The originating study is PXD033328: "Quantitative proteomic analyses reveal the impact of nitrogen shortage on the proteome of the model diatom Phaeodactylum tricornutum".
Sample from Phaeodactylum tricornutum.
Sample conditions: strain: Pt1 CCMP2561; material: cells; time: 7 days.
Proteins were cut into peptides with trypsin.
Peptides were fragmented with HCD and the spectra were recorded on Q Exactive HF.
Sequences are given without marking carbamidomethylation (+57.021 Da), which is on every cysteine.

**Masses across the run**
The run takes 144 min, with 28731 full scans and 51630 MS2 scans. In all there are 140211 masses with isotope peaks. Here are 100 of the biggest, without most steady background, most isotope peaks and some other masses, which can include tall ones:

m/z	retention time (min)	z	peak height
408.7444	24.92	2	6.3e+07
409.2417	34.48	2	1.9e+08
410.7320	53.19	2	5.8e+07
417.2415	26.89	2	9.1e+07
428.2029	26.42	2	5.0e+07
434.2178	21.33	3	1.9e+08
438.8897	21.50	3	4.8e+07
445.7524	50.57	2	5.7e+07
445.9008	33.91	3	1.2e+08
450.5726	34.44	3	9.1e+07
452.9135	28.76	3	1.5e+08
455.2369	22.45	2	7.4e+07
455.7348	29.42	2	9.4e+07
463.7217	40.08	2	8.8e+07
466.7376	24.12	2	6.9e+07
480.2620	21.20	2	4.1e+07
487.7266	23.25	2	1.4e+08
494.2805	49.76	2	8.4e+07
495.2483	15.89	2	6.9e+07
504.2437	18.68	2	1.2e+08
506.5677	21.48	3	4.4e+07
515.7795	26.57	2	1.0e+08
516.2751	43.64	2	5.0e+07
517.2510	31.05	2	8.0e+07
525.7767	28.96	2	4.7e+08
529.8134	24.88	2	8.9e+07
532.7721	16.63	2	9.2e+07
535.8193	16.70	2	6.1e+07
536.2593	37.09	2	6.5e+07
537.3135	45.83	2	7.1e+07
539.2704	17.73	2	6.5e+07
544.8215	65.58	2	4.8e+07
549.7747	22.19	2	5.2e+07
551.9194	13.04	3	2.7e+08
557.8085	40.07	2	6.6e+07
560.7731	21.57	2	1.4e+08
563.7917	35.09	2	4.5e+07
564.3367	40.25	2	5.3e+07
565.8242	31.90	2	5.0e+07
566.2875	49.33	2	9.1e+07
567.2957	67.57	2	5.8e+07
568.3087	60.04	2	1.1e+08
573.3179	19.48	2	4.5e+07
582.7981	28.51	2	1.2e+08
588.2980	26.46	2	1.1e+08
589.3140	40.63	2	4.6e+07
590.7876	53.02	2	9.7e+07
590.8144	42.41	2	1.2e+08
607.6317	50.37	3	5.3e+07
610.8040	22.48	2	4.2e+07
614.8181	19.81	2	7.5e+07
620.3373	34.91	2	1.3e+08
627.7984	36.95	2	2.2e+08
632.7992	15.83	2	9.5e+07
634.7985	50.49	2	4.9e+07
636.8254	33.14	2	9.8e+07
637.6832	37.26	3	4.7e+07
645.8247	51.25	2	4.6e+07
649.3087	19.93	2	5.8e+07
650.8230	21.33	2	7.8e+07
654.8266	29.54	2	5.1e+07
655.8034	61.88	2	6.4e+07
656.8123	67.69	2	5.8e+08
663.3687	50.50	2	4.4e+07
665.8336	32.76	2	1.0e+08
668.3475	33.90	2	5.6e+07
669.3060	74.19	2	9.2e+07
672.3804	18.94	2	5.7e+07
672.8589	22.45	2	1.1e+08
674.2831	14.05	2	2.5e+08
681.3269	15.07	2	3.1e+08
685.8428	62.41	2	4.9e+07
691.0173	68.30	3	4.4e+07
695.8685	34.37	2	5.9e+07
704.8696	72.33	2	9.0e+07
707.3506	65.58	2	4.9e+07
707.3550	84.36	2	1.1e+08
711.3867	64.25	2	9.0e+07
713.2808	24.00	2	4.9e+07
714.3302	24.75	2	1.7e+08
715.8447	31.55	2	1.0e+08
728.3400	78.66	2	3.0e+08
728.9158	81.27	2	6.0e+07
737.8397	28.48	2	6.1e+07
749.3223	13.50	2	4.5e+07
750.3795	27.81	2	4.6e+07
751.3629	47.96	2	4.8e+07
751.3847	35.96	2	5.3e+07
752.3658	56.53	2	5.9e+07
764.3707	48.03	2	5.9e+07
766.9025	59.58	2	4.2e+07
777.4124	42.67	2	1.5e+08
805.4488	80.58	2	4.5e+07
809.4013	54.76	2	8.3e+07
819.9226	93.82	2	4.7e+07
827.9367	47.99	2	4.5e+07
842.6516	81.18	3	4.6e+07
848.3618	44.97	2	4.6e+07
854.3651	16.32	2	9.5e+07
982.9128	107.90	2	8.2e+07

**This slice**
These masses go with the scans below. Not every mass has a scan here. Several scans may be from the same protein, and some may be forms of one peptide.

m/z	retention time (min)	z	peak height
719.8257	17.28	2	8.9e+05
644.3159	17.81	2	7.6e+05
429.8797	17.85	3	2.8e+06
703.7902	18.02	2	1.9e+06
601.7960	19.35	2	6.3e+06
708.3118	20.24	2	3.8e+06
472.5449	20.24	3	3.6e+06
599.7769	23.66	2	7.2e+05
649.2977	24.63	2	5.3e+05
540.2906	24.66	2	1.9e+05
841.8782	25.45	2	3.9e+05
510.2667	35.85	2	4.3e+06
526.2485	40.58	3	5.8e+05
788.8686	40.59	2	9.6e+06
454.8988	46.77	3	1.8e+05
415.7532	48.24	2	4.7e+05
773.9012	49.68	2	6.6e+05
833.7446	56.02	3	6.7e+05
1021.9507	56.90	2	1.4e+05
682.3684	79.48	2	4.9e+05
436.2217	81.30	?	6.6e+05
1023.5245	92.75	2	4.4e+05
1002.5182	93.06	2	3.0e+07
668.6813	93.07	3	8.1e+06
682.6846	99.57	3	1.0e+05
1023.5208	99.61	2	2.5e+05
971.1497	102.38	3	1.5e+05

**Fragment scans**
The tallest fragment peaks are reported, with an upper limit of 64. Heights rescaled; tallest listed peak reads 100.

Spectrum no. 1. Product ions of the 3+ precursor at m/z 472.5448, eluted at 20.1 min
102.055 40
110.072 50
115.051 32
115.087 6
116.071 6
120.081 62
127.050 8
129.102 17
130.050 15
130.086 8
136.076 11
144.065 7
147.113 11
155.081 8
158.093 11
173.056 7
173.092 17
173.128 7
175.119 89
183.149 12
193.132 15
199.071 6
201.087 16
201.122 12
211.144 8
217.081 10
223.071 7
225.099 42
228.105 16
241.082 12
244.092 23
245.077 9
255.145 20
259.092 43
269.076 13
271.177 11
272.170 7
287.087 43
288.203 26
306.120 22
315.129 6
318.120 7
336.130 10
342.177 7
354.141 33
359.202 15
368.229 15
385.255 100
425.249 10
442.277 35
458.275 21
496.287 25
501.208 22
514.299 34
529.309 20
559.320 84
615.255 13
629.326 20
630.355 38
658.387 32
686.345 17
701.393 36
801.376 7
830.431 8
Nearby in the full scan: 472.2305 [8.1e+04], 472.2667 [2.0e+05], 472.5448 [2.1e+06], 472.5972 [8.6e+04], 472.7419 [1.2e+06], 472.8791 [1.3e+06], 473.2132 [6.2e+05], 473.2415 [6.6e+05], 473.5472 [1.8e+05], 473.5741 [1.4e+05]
Sequence: HSEFNDGDEPLR (firm)
From: Pirin (PTTT1_LOCUS9913, A0A8J9T0R1)
Peaks accounted for:
102.055: immonium E
110.072: immonium H
120.081: immonium F
158.093: y1-NH3
173.056: int(DG)
175.119: y1
183.149: int(PL-CO)
193.132: y3++
199.071: int(SE-H2O)
211.144: int(PL)
217.081: int(SE)
225.099: b2
245.077: int(DE)
271.177: y2-NH3
288.203: y2
336.130: b3-H2O
354.141: b3
368.229: y3-NH3
385.255: y3
496.287: y4-H2O
501.208: b4
514.299: y4
615.255: b5
629.326: y5
686.345: y6
801.376: y7

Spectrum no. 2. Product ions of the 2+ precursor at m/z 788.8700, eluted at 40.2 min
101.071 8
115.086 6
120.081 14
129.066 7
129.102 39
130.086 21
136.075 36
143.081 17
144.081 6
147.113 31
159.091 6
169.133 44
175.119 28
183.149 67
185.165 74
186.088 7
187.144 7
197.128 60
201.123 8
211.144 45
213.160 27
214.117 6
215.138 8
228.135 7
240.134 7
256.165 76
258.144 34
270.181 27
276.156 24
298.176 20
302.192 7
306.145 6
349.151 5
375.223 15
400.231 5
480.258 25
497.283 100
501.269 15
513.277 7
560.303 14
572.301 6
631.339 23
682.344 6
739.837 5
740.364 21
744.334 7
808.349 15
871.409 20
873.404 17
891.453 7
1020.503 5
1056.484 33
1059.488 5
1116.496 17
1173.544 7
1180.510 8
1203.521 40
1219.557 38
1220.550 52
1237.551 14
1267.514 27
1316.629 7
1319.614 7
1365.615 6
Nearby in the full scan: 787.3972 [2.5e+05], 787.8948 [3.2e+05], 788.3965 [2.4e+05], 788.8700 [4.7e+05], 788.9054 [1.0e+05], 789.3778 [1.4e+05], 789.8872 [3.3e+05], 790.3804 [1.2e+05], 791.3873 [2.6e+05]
Sequence: VPISGWEGDNM(ox)VEK (firm)
From: Elongation factor 1-alpha (PHATRDRAFT_28737, B7G3C4)
Peaks accounted for:
129.102: y1-H2O
130.086: y1-NH3
147.113: y1
159.091: immonium W
169.133: a2
197.128: b2
258.144: y2-H2O
276.156: y2
298.176: int(PIS)
375.223: y3
572.301: y5-CH4SO
808.349: y7
1116.496: y10-CH4SO
1203.521: y11-CH4SO
1267.514: y11

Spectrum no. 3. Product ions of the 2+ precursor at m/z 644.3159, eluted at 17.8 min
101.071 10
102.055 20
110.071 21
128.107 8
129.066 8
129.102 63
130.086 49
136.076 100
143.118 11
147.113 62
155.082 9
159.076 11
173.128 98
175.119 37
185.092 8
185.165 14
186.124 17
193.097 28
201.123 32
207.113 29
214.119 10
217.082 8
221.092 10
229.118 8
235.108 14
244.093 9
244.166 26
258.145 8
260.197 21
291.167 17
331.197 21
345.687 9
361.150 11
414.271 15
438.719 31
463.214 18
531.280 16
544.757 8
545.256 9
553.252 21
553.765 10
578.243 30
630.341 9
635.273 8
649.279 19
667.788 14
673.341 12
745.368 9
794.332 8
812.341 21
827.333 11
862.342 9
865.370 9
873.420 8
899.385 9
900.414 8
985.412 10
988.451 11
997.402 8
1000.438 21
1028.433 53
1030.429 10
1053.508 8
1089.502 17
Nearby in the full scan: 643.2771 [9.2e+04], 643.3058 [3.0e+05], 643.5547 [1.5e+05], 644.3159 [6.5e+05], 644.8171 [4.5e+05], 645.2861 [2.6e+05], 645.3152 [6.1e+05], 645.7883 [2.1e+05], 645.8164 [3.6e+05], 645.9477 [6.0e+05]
Sequence: YAEDRYTEIK (firm)
From: Elongation factor 1-alpha (PHATRDRAFT_28737, B7G3C4)
Peaks accounted for:
102.055: immonium E
129.102: y1-H2O
130.086: y1-NH3
136.076: immonium Y
147.113: y1
207.113: a2
235.108: b2
260.197: y2
635.273: b5
899.385: b7
1000.438: a8
1028.433: b8

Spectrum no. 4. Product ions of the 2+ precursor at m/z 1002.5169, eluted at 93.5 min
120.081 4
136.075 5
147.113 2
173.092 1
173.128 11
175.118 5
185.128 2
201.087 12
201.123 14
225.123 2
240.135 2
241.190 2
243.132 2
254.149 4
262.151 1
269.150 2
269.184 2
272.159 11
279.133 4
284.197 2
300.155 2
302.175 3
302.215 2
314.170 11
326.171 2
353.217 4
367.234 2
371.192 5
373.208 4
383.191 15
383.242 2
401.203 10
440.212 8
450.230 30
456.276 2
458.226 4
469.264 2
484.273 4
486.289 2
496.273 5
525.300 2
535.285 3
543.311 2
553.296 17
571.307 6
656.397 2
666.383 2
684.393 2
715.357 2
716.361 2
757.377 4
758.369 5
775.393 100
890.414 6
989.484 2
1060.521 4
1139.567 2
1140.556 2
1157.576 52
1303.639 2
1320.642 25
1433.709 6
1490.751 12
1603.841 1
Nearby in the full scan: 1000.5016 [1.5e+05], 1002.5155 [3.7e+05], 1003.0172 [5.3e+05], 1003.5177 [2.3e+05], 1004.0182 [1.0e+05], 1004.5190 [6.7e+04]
Sequence: SIAELGIYPAVDPLDSTSR (firm)
From: ATP synthase subunit beta (atpB, B7FS46)
Peaks accounted for:
136.075: immonium Y
173.092: int(AE-CO)
173.128: a2
175.118: y1
185.128: int(IA)
201.087: int(AE)
201.123: b2
225.123: int(EL-H2O)
243.132: int(EL)
254.149: b3-H2O
262.151: y2
272.159: b3
284.197: int(LGI)
300.155: int(ELG)
314.170: int(IAE)
326.171: int(DPL)
371.192: int(AELG)
373.208: a4
383.191: b4-H2O
401.203: b4
450.230: y4
496.273: b5-H2O
543.311: a6
553.296: b6-H2O
571.307: b6
656.397: a7
666.383: b7-H2O
684.393: b7
757.377: y7-H2O
758.369: y7-NH3
775.393: y7
890.414: y8
989.484: y9
1060.521: y10
1139.567: y11-H2O
1140.556: y11-NH3
1157.576: y11
1320.642: y12
1433.709: y13
1490.751: y14
1603.841: y15

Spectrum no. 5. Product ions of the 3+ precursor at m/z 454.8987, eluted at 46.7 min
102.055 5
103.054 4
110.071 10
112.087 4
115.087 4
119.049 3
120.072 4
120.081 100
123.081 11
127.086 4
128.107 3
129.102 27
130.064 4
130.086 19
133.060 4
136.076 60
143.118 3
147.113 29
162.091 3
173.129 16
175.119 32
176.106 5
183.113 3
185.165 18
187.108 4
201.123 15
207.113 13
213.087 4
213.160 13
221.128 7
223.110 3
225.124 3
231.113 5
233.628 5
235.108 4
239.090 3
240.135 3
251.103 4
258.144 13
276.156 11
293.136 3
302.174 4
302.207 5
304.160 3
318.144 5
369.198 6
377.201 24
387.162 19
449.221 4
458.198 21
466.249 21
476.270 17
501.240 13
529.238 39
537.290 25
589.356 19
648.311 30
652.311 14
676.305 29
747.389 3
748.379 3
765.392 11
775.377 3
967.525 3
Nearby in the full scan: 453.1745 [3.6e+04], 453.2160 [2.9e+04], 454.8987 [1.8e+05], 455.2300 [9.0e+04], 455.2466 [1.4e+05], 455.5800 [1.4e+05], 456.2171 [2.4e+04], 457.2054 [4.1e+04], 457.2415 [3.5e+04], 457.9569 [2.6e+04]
Sequence: YSFTVIDAPGHR (firm)
From: Elongation factor 1-alpha (PHATRDRAFT_28737, B7G3C4)
Peaks accounted for:
110.071: immonium H
112.087: immonium R-NH3
120.081: immonium F
136.076: immonium Y
175.119: y1
223.110: a2
233.628: y4++
251.103: b2
318.144: y6-NH3++
369.198: y3
449.221: prec-NH3+++
466.249: y4
537.290: y5
652.311: y6
747.389: y7-H2O
748.379: y7-NH3
765.392: y7
Further peaks fit a co-eluting peptide: RDDAAFVLVTEK (3+), giving y1 147.113, y2 276.156, y3 377.201, b3 387.162, b4 458.198, y4 476.270, y5 589.356, b6 676.305

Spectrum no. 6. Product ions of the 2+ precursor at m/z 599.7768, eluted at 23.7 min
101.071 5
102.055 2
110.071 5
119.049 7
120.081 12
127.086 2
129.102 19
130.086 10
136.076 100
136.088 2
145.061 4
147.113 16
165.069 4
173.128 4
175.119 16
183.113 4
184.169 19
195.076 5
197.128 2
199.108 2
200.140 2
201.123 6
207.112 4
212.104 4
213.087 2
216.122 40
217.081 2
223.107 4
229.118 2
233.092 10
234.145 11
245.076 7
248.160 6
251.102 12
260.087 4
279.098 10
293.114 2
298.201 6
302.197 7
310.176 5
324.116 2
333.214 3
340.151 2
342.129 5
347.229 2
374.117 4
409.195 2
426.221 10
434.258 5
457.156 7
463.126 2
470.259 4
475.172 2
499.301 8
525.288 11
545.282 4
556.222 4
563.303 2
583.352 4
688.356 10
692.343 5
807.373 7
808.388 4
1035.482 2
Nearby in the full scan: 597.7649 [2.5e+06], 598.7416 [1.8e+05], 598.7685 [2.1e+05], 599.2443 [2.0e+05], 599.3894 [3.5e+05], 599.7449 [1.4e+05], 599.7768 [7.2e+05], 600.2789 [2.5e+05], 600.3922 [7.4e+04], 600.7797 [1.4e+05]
Sequence: YDIDEETVSK (firm)
From: WW domain-containing protein (PHATRDRAFT_47010, B7G255)
Peaks accounted for:
102.055: immonium E
129.102: y1-H2O
130.086: y1-NH3
136.076: immonium Y
147.113: y1
234.145: y2
251.102: a2
279.098: b2
333.214: y3
374.117: int(DEE)
434.258: y4
563.303: y5
692.343: y6
807.373: y7
1035.482: y9

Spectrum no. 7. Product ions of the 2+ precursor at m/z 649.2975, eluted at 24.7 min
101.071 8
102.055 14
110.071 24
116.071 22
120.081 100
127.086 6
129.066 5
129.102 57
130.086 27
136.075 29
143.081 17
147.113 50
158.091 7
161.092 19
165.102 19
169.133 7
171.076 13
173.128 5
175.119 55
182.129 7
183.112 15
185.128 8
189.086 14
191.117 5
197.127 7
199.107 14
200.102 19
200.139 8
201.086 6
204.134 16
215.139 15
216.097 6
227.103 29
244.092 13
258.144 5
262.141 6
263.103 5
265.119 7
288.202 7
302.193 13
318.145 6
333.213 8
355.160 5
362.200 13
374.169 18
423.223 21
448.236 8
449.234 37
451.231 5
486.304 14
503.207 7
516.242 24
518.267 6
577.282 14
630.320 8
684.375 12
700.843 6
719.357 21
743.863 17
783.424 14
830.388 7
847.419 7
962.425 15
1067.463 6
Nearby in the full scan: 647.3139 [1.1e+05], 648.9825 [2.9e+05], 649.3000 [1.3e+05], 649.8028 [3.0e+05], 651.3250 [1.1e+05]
Sequence: STFDQAAEDSVK (firm)
From: WW domain-containing protein (PHATRDRAFT_47010, B7G255)
Peaks accounted for:
101.071: immonium Q
102.055: immonium E
120.081: immonium F
129.102: y1-H2O
130.086: y1-NH3
147.113: y1
161.092: a2
171.076: b2-H2O
189.086: b2
318.145: b3-H2O
333.213: y3
448.236: y4
577.282: y5
719.357: y7
830.388: y8-NH3
847.419: y8

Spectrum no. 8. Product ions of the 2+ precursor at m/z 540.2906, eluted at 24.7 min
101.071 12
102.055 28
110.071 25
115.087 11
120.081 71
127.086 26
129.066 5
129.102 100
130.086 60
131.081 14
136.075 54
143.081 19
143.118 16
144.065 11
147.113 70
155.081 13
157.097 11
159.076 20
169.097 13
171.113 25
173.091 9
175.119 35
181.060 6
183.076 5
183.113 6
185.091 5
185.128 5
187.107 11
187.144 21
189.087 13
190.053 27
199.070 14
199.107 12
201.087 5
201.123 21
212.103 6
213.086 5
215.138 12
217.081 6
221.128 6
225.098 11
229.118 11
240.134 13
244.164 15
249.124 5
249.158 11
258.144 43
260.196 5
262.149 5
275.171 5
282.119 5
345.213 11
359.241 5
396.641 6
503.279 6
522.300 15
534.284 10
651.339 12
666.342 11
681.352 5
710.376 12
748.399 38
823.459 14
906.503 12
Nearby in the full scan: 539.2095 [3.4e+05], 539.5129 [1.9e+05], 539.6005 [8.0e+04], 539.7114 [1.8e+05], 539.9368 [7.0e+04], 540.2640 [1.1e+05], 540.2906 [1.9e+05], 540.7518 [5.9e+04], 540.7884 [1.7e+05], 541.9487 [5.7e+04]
Sequence: VAEVFTGTAGK (firm)
From: ATP synthase subunit beta (atpB, B7FS46)
Peaks accounted for:
102.055: immonium E
120.081: immonium F
129.102: y1-H2O
130.086: y1-NH3
143.118: a2
147.113: y1
171.113: b2
187.107: y2-NH3
258.144: y3-NH3
275.171: y3
534.284: y6
681.352: y7

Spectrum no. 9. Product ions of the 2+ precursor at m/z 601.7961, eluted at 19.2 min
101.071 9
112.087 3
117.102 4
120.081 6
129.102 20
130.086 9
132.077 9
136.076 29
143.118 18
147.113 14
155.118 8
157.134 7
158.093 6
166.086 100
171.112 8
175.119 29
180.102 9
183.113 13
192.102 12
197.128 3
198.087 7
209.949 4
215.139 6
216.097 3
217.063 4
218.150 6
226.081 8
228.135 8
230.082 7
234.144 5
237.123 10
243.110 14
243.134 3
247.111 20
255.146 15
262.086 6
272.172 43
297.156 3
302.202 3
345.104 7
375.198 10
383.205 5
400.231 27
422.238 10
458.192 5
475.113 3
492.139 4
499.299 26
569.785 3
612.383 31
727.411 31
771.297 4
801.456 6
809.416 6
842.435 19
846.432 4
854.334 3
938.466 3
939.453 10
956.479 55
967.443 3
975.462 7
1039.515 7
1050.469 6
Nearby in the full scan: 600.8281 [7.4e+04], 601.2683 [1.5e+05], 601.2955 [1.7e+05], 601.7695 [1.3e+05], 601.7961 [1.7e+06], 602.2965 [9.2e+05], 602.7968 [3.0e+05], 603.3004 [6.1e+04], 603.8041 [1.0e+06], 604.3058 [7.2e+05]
Sequence: VM(ox)NDDLVQPR (firm)
From: Pirin (PTTT1_LOCUS9913, A0A8J9T0R1)
Peaks accounted for:
101.071: immonium Q
112.087: immonium R-NH3
158.093: y1-NH3
175.119: y1
183.113: b2-CH4SO
228.135: int(VQ)
247.111: b2
255.146: y2-NH3
262.086: int(M(ox)N)
272.172: y2
297.156: b3-CH4SO
345.104: int(NDD)
383.205: y3-NH3
400.231: y3
458.192: int(NDDL)
492.139: int(M(ox)NDD)
499.299: y4
612.383: y5
727.411: y6
842.435: y7
938.466: y8-H2O
939.453: y8-NH3
956.479: y8
1039.515: y9-CH4SO

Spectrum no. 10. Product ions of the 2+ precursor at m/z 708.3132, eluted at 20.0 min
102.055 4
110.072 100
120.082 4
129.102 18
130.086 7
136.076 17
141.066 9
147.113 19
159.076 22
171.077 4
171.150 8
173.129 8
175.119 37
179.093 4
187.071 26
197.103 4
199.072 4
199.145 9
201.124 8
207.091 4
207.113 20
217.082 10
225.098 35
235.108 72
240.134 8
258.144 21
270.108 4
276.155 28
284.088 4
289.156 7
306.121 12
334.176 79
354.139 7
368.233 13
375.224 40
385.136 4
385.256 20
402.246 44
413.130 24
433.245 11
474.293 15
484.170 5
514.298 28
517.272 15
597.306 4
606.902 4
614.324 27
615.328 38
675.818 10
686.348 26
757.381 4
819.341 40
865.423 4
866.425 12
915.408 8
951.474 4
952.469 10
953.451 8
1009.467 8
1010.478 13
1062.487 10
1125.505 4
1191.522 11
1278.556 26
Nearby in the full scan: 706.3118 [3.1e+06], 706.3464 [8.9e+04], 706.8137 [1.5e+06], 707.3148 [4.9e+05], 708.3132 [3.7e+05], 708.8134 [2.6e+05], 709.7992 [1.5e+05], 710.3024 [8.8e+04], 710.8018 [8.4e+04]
The same neutral mass as scan 1, at another charge and at about the same time. Recurring here: scan 1's b2, b3, y1, y3, y4 and y6.
Sequence: HSEFNDGDEPLR (firm)
From: Pirin (PTTT1_LOCUS9913, A0A8J9T0R1)
Peaks accounted for:
102.055: immonium E
110.072: immonium H
120.082: immonium F
175.119: y1
197.103: a2
207.091: b2-H2O
225.098: b2
354.139: b3
368.233: y3-NH3
385.256: y3
514.298: y4
686.348: y6
915.408: y8
1062.487: y9
1191.522: y10
1278.556: y11

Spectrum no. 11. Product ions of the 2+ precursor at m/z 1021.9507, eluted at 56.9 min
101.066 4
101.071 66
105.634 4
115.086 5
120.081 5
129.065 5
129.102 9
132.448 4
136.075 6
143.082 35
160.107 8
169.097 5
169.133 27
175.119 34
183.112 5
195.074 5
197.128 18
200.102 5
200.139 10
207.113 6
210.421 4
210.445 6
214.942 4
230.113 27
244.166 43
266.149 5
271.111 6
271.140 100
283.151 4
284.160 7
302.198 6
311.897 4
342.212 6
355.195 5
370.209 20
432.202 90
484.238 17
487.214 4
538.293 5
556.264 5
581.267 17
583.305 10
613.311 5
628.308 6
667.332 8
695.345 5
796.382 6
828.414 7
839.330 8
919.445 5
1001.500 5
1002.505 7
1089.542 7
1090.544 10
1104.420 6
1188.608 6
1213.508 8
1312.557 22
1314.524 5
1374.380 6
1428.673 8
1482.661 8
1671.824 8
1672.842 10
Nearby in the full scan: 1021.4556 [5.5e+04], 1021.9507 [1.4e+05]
Sequence: TQNSEGIVCTIEYDPCR isolated at M+1 (fair)
From: Ribosomal protein L2 (rpl2, A0A6G7IUZ5), if the peptide is right
Peaks accounted for:
101.071: immonium Q
136.075: immonium Y
175.119: y1
230.113: b2
432.202: y3
839.330: y6
1213.508: y9
1312.557: y10
1482.661: y12

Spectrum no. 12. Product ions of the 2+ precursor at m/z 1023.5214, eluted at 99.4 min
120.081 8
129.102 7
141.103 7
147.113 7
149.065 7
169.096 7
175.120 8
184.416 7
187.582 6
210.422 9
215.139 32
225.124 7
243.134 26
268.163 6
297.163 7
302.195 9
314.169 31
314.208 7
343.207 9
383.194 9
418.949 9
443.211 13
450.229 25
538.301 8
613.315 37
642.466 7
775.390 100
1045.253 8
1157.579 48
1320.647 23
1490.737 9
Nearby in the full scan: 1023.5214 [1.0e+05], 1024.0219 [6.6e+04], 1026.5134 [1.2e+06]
Compared with scan 4, this peptide measures about 42.01 Da heavier. Shared peaks include that scan's y1, y4, y7, y11, y12 and y14. Moved by the same mass: scan 4's b2 to 243.134, b3 to 314.169, b4 to 443.211, b6 to 613.315.
Sequence: (ac)-SIAELGIYPAVDPLDSTSR (good)
From: ATP synthase subunit beta (atpB, B7FS46)
Peaks accounted for:
141.103: int(PA-CO)
169.096: int(PA)
175.120: y1
215.139: a2
225.124: b2-H2O
243.134: b2
268.163: int(PAV)
314.169: b3
383.194: int(PAVD)
443.211: b4
450.229: y4
613.315: b6
775.390: y7
1157.579: y11
1320.647: y12
1490.737: y14

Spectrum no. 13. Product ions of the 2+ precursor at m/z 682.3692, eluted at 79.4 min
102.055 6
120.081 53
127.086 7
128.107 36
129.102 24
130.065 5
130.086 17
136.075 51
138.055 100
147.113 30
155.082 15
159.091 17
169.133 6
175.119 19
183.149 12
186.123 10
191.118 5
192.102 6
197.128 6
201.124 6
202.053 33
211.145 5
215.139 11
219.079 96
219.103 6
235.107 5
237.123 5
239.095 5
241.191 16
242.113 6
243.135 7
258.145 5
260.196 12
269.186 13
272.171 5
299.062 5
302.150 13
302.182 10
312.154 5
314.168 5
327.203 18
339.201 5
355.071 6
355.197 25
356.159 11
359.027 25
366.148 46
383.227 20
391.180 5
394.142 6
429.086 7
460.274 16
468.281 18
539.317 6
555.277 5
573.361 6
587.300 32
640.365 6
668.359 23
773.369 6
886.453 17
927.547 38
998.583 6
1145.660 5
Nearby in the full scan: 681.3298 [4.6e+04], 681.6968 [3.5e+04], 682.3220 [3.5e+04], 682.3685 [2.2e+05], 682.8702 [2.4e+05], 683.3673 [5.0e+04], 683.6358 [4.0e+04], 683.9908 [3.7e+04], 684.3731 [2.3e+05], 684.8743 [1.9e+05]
Sequence: AM(ox)FAPSGIIAEIK (firm)
From: Elongation factor 1-alpha (PHATRDRAFT_28737, B7G3C4)
Peaks accounted for:
102.055: immonium E
120.081: immonium F
129.102: y1-H2O
130.086: y1-NH3
147.113: y1
155.082: b2-CH4SO
219.079: b2
242.113: int(PSG)
258.145: int(SGI)
260.196: y2
302.150: b3-CH4SO
314.168: int(IAE)
355.197: int(PSGI)
366.148: b3
460.274: y4
468.281: int(PSGII)
539.317: int(PSGIIA)
573.361: y5
773.369: b8-H2O
886.453: b9-H2O
927.547: y9
998.583: y10
1145.660: y11

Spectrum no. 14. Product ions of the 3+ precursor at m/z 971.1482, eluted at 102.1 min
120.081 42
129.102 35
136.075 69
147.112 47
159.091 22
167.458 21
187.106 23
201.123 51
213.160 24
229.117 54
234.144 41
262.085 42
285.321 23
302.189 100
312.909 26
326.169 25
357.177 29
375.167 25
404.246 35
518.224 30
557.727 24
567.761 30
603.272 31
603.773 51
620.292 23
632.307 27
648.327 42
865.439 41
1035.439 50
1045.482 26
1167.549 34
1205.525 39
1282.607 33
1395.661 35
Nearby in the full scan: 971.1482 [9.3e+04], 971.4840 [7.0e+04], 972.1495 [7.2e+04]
Sequence: NM(ox)ITGTSQADVAVLVIDSSQGGFEAGISK (good)
From: Elongation factor 1-alpha (PHATRDRAFT_28737, B7G3C4)
Peaks accounted for:
120.081: immonium F
129.102: y1-H2O
147.112: y1
234.144: y2
262.085: b2
357.177: int(ADVA)
375.167: b3
404.246: y4
865.439: y9
1035.439: b10
1167.549: y12
1205.525: b12
1282.607: y13
1395.661: y14

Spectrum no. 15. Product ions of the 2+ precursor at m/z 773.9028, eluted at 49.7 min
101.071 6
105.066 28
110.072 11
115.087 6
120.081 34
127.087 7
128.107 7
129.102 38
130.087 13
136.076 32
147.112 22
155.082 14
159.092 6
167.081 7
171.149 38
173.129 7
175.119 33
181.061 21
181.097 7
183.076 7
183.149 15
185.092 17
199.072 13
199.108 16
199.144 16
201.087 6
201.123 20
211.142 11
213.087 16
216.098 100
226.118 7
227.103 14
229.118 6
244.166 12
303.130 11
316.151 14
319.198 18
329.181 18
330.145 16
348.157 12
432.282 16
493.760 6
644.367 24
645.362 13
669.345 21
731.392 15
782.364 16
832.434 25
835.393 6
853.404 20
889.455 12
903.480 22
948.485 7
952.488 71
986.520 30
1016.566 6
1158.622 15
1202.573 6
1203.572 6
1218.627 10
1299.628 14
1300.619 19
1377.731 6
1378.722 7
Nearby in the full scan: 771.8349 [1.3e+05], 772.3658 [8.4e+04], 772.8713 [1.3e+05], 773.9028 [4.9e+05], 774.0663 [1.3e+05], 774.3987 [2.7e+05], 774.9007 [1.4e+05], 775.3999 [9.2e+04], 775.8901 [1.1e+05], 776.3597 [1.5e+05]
Sequence: SQLSDLATSPDIATK (firm)
From: WW domain-containing protein (PHATRDRAFT_47010, B7G255)
Peaks accounted for:
101.071: immonium Q
129.102: y1-H2O
130.087: y1-NH3
147.112: y1
199.072: b2-NH3
216.098: b2
316.151: int(LSD)
319.198: y3
329.181: b3
432.282: y4
644.367: y6
731.392: y7
832.434: y8
903.480: y9
1016.566: y10
1218.627: y12
1299.628: b13

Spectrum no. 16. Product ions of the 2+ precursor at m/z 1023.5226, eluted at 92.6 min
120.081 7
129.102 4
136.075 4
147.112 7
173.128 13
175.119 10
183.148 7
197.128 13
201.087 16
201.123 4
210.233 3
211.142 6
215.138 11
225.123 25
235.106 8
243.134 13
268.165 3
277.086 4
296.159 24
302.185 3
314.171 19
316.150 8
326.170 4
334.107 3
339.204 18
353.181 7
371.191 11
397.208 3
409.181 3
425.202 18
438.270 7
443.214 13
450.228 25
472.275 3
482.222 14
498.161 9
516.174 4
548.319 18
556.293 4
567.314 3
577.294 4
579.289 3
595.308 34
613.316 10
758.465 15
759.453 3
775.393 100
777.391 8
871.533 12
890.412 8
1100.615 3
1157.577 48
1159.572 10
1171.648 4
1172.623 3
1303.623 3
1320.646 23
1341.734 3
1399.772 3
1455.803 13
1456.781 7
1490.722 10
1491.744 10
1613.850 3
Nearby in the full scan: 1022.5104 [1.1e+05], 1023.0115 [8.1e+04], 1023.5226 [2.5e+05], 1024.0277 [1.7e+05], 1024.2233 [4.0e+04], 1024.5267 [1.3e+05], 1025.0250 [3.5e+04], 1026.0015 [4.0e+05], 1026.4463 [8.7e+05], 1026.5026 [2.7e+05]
The same precursor as scan 12, but 7 min earlier. Shared peaks include that scan's b4, b6, y1, y4, y7, y11, y12 and y14.
Sequence: (ac)-SIAELGIYPAVDPLDSTSR (good)
From: ATP synthase subunit beta (atpB, B7FS46)
Peaks accounted for:
136.075: immonium Y
175.119: y1
183.148: int(PL-CO)
201.087: int(AE)
211.142: int(PL)
215.138: a2
225.123: b2-H2O
243.134: b2
268.165: int(PAV)
296.159: b3-H2O
314.171: b3
316.150: int(LDS)
326.170: int(DPL)
371.191: int(AELG)
425.202: b4-H2O
443.214: b4
450.228: y4
556.293: b5
579.289: y11++
595.308: b6-H2O
613.316: b6
775.393: y7
890.412: y8
1157.577: y11
1303.623: y12-NH3
1320.646: y12
1490.722: y14

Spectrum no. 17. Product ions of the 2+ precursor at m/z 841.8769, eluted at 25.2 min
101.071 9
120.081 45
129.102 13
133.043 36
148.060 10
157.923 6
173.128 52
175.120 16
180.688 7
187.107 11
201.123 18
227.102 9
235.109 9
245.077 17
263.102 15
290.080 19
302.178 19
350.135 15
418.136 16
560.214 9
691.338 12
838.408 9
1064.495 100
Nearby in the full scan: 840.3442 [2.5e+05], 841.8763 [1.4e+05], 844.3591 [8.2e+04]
Sequence: TVCEQPEFAETSQR isolated at M+1 (good)
From: WW domain-containing protein (PHATRDRAFT_47010, B7G255)
Peaks accounted for:
101.071: immonium Q
120.081: immonium F
133.043: immonium C(cam)
173.128: a2
175.120: y1
201.123: b2
227.102: int(PE)
290.080: int(CE)
691.338: y6
838.408: y7
1064.495: y9

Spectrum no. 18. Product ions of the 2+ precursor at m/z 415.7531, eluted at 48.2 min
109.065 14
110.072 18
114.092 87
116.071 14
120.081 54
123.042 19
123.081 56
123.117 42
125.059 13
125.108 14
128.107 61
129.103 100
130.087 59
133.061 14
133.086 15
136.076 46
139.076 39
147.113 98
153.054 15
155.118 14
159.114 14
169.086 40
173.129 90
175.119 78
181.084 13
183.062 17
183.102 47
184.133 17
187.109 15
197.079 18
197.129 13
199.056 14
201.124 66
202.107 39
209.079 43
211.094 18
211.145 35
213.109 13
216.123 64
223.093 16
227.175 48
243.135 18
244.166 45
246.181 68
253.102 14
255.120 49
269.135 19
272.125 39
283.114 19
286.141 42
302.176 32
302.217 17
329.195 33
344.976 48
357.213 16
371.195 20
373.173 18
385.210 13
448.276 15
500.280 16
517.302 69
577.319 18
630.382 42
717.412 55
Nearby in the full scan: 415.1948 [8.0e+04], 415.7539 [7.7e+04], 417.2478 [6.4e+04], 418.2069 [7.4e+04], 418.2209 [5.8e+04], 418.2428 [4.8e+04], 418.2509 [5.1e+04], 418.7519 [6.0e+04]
Sequence: LSIGDVVK (firm)
From: Ribosomal protein L2 (rpl2, A0A6G7IUZ5)
Peaks accounted for:
129.103: y1-H2O
130.087: y1-NH3
147.113: y1
173.129: a2
201.124: b2
246.181: y2
272.125: int(GDV)
286.141: int(IGD)
371.195: int(GDVV)
373.173: int(SIGD)
385.210: int(IGDV)
517.302: y5
630.382: y6
717.412: y7

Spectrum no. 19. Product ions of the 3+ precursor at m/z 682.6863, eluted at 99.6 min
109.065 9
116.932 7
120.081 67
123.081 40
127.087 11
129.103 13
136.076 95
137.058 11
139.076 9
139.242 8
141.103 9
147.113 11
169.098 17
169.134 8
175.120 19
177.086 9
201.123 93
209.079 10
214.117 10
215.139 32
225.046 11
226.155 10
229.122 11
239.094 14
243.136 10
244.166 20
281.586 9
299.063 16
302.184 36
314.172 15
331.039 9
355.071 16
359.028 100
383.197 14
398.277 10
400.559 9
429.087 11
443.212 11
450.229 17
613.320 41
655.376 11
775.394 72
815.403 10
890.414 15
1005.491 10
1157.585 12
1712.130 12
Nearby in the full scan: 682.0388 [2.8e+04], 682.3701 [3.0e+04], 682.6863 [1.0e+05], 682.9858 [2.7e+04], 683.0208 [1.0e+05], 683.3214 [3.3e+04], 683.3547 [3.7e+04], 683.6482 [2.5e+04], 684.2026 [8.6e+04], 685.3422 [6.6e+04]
The same neutral mass as scan 16, at another charge, but 7 min later. Recurring here: that scan's b3, b4, b6, y1, y4, y7, y8 and y11.
Sequence: (ac)-SIAELGIYPAVDPLDSTSR (fair)
From: ATP synthase subunit beta (atpB, B7FS46), if the peptide is right
Peaks accounted for:
136.076: immonium Y
175.120: y1
215.139: a2
243.136: b2
314.172: b3
443.212: b4
450.229: y4
613.320: b6
775.394: y7
890.414: y8
1157.585: y11

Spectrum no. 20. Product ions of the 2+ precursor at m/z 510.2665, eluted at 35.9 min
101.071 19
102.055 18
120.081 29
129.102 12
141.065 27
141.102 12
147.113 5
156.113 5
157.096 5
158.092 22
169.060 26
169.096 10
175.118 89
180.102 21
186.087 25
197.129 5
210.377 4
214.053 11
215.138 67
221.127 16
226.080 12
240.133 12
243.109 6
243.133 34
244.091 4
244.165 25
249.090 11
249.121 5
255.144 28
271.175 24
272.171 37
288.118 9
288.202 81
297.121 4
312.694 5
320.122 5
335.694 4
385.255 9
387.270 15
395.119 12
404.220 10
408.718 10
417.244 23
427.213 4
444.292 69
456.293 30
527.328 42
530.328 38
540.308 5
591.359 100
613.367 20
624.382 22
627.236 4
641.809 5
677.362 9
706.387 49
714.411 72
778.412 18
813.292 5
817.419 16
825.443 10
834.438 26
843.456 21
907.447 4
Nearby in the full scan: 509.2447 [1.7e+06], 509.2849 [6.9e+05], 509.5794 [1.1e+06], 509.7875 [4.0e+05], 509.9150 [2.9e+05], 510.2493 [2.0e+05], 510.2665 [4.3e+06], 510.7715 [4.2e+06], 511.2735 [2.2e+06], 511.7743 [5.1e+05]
Sequence: ANQDFGVLR (firm)
From: Pirin (PTTT1_LOCUS9913, A0A8J9T0R1)
Peaks accounted for:
101.071: immonium Q
120.081: immonium F
129.102: int(GV-CO)
157.096: int(GV)
158.092: a2
169.060: b2-NH3
175.118: y1
186.087: b2
243.109: int(NQ)
244.091: int(QD)
271.175: y2-NH3
288.202: y2
297.121: b3-NH3
320.122: int(DFG)
387.270: y3
408.718: y7-H2O++
444.292: y4
591.359: y5
706.387: y6
817.419: y7-NH3
834.438: y7
Further peaks fit a co-eluting peptide: LETM(ox)IEIR (2+), giving b2 243.133, y3 417.244, y4 530.328, y5 677.362, y6 778.412, y7 907.447

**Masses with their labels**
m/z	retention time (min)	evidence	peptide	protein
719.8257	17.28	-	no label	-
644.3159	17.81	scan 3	YAEDRYTEIK	Elongation factor 1-alpha (B7G3C4)
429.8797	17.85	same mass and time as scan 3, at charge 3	YAEDRYTEIK	Elongation factor 1-alpha (B7G3C4)
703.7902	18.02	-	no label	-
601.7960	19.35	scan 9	VM(ox)NDDLVQPR	Pirin (A0A8J9T0R1)
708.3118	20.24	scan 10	HSEFNDGDEPLR	Pirin (A0A8J9T0R1)
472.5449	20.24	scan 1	HSEFNDGDEPLR	Pirin (A0A8J9T0R1)
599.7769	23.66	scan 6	YDIDEETVSK	WW domain-containing protein (B7G255)
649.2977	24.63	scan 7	STFDQAAEDSVK	WW domain-containing protein (B7G255)
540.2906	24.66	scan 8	VAEVFTGTAGK	atpB
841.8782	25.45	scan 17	TVCEQPEFAETSQR isolated at M+1	WW domain-containing protein (B7G255)
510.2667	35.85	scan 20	ANQDFGVLR	Pirin (A0A8J9T0R1)
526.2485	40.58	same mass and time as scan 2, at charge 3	VPISGWEGDNM(ox)VEK	Elongation factor 1-alpha (B7G3C4)
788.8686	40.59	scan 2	VPISGWEGDNM(ox)VEK	Elongation factor 1-alpha (B7G3C4)
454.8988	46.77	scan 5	YSFTVIDAPGHR	Elongation factor 1-alpha (B7G3C4)
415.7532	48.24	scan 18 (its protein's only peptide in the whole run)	LSIGDVVK	rpl2 (rests on one peptide)
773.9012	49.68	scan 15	SQLSDLATSPDIATK	WW domain-containing protein (B7G255)
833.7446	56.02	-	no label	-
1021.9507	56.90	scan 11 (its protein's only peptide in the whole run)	TQNSEGIVCTIEYDPCR isolated at M+1 (uncertain)	rpl2, if the peptide is right (rests on one peptide)
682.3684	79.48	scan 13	AM(ox)FAPSGIIAEIK	Elongation factor 1-alpha (B7G3C4)
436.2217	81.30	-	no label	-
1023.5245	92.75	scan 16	(ac)-SIAELGIYPAVDPLDSTSR	atpB
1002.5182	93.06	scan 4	SIAELGIYPAVDPLDSTSR	atpB
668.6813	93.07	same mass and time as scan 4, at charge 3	SIAELGIYPAVDPLDSTSR	atpB
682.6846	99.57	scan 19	(ac)-SIAELGIYPAVDPLDSTSR (uncertain)	atpB, if the peptide is right
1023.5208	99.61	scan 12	(ac)-SIAELGIYPAVDPLDSTSR	atpB
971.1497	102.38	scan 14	NM(ox)ITGTSQADVAVLVIDSSQGGFEAGISK	Elongation factor 1-alpha (B7G3C4)

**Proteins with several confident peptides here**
- Scans 1, 9, 10 and 20: 3 peptides of Pirin (PTTT1_LOCUS9913, A0A8J9T0R1). These scans cover residues 56-74 and 124-135 of its 234 residues.
- Scans 2, 3, 5, 13 and 14: 5 peptides of Elongation factor 1-alpha (PHATRDRAFT_28737, B7G3C4). These scans cover residues 85-96, 101-129, 162-171, 191-204 and 266-278 of its 439 residues.
- Scans 4, 8, 12 and 16: 2 peptides of ATP synthase subunit beta (atpB, B7FS46). These scans cover residues 364-382 and 446-456 of its 501 residues. Scan 19 may belong here too.
- Scans 6, 7, 15 and 17: 4 peptides of WW domain-containing protein (PHATRDRAFT_47010, B7G255). These scans cover residues 442-455, 561-572, 635-649 and 1072-1081 of its 1133 residues.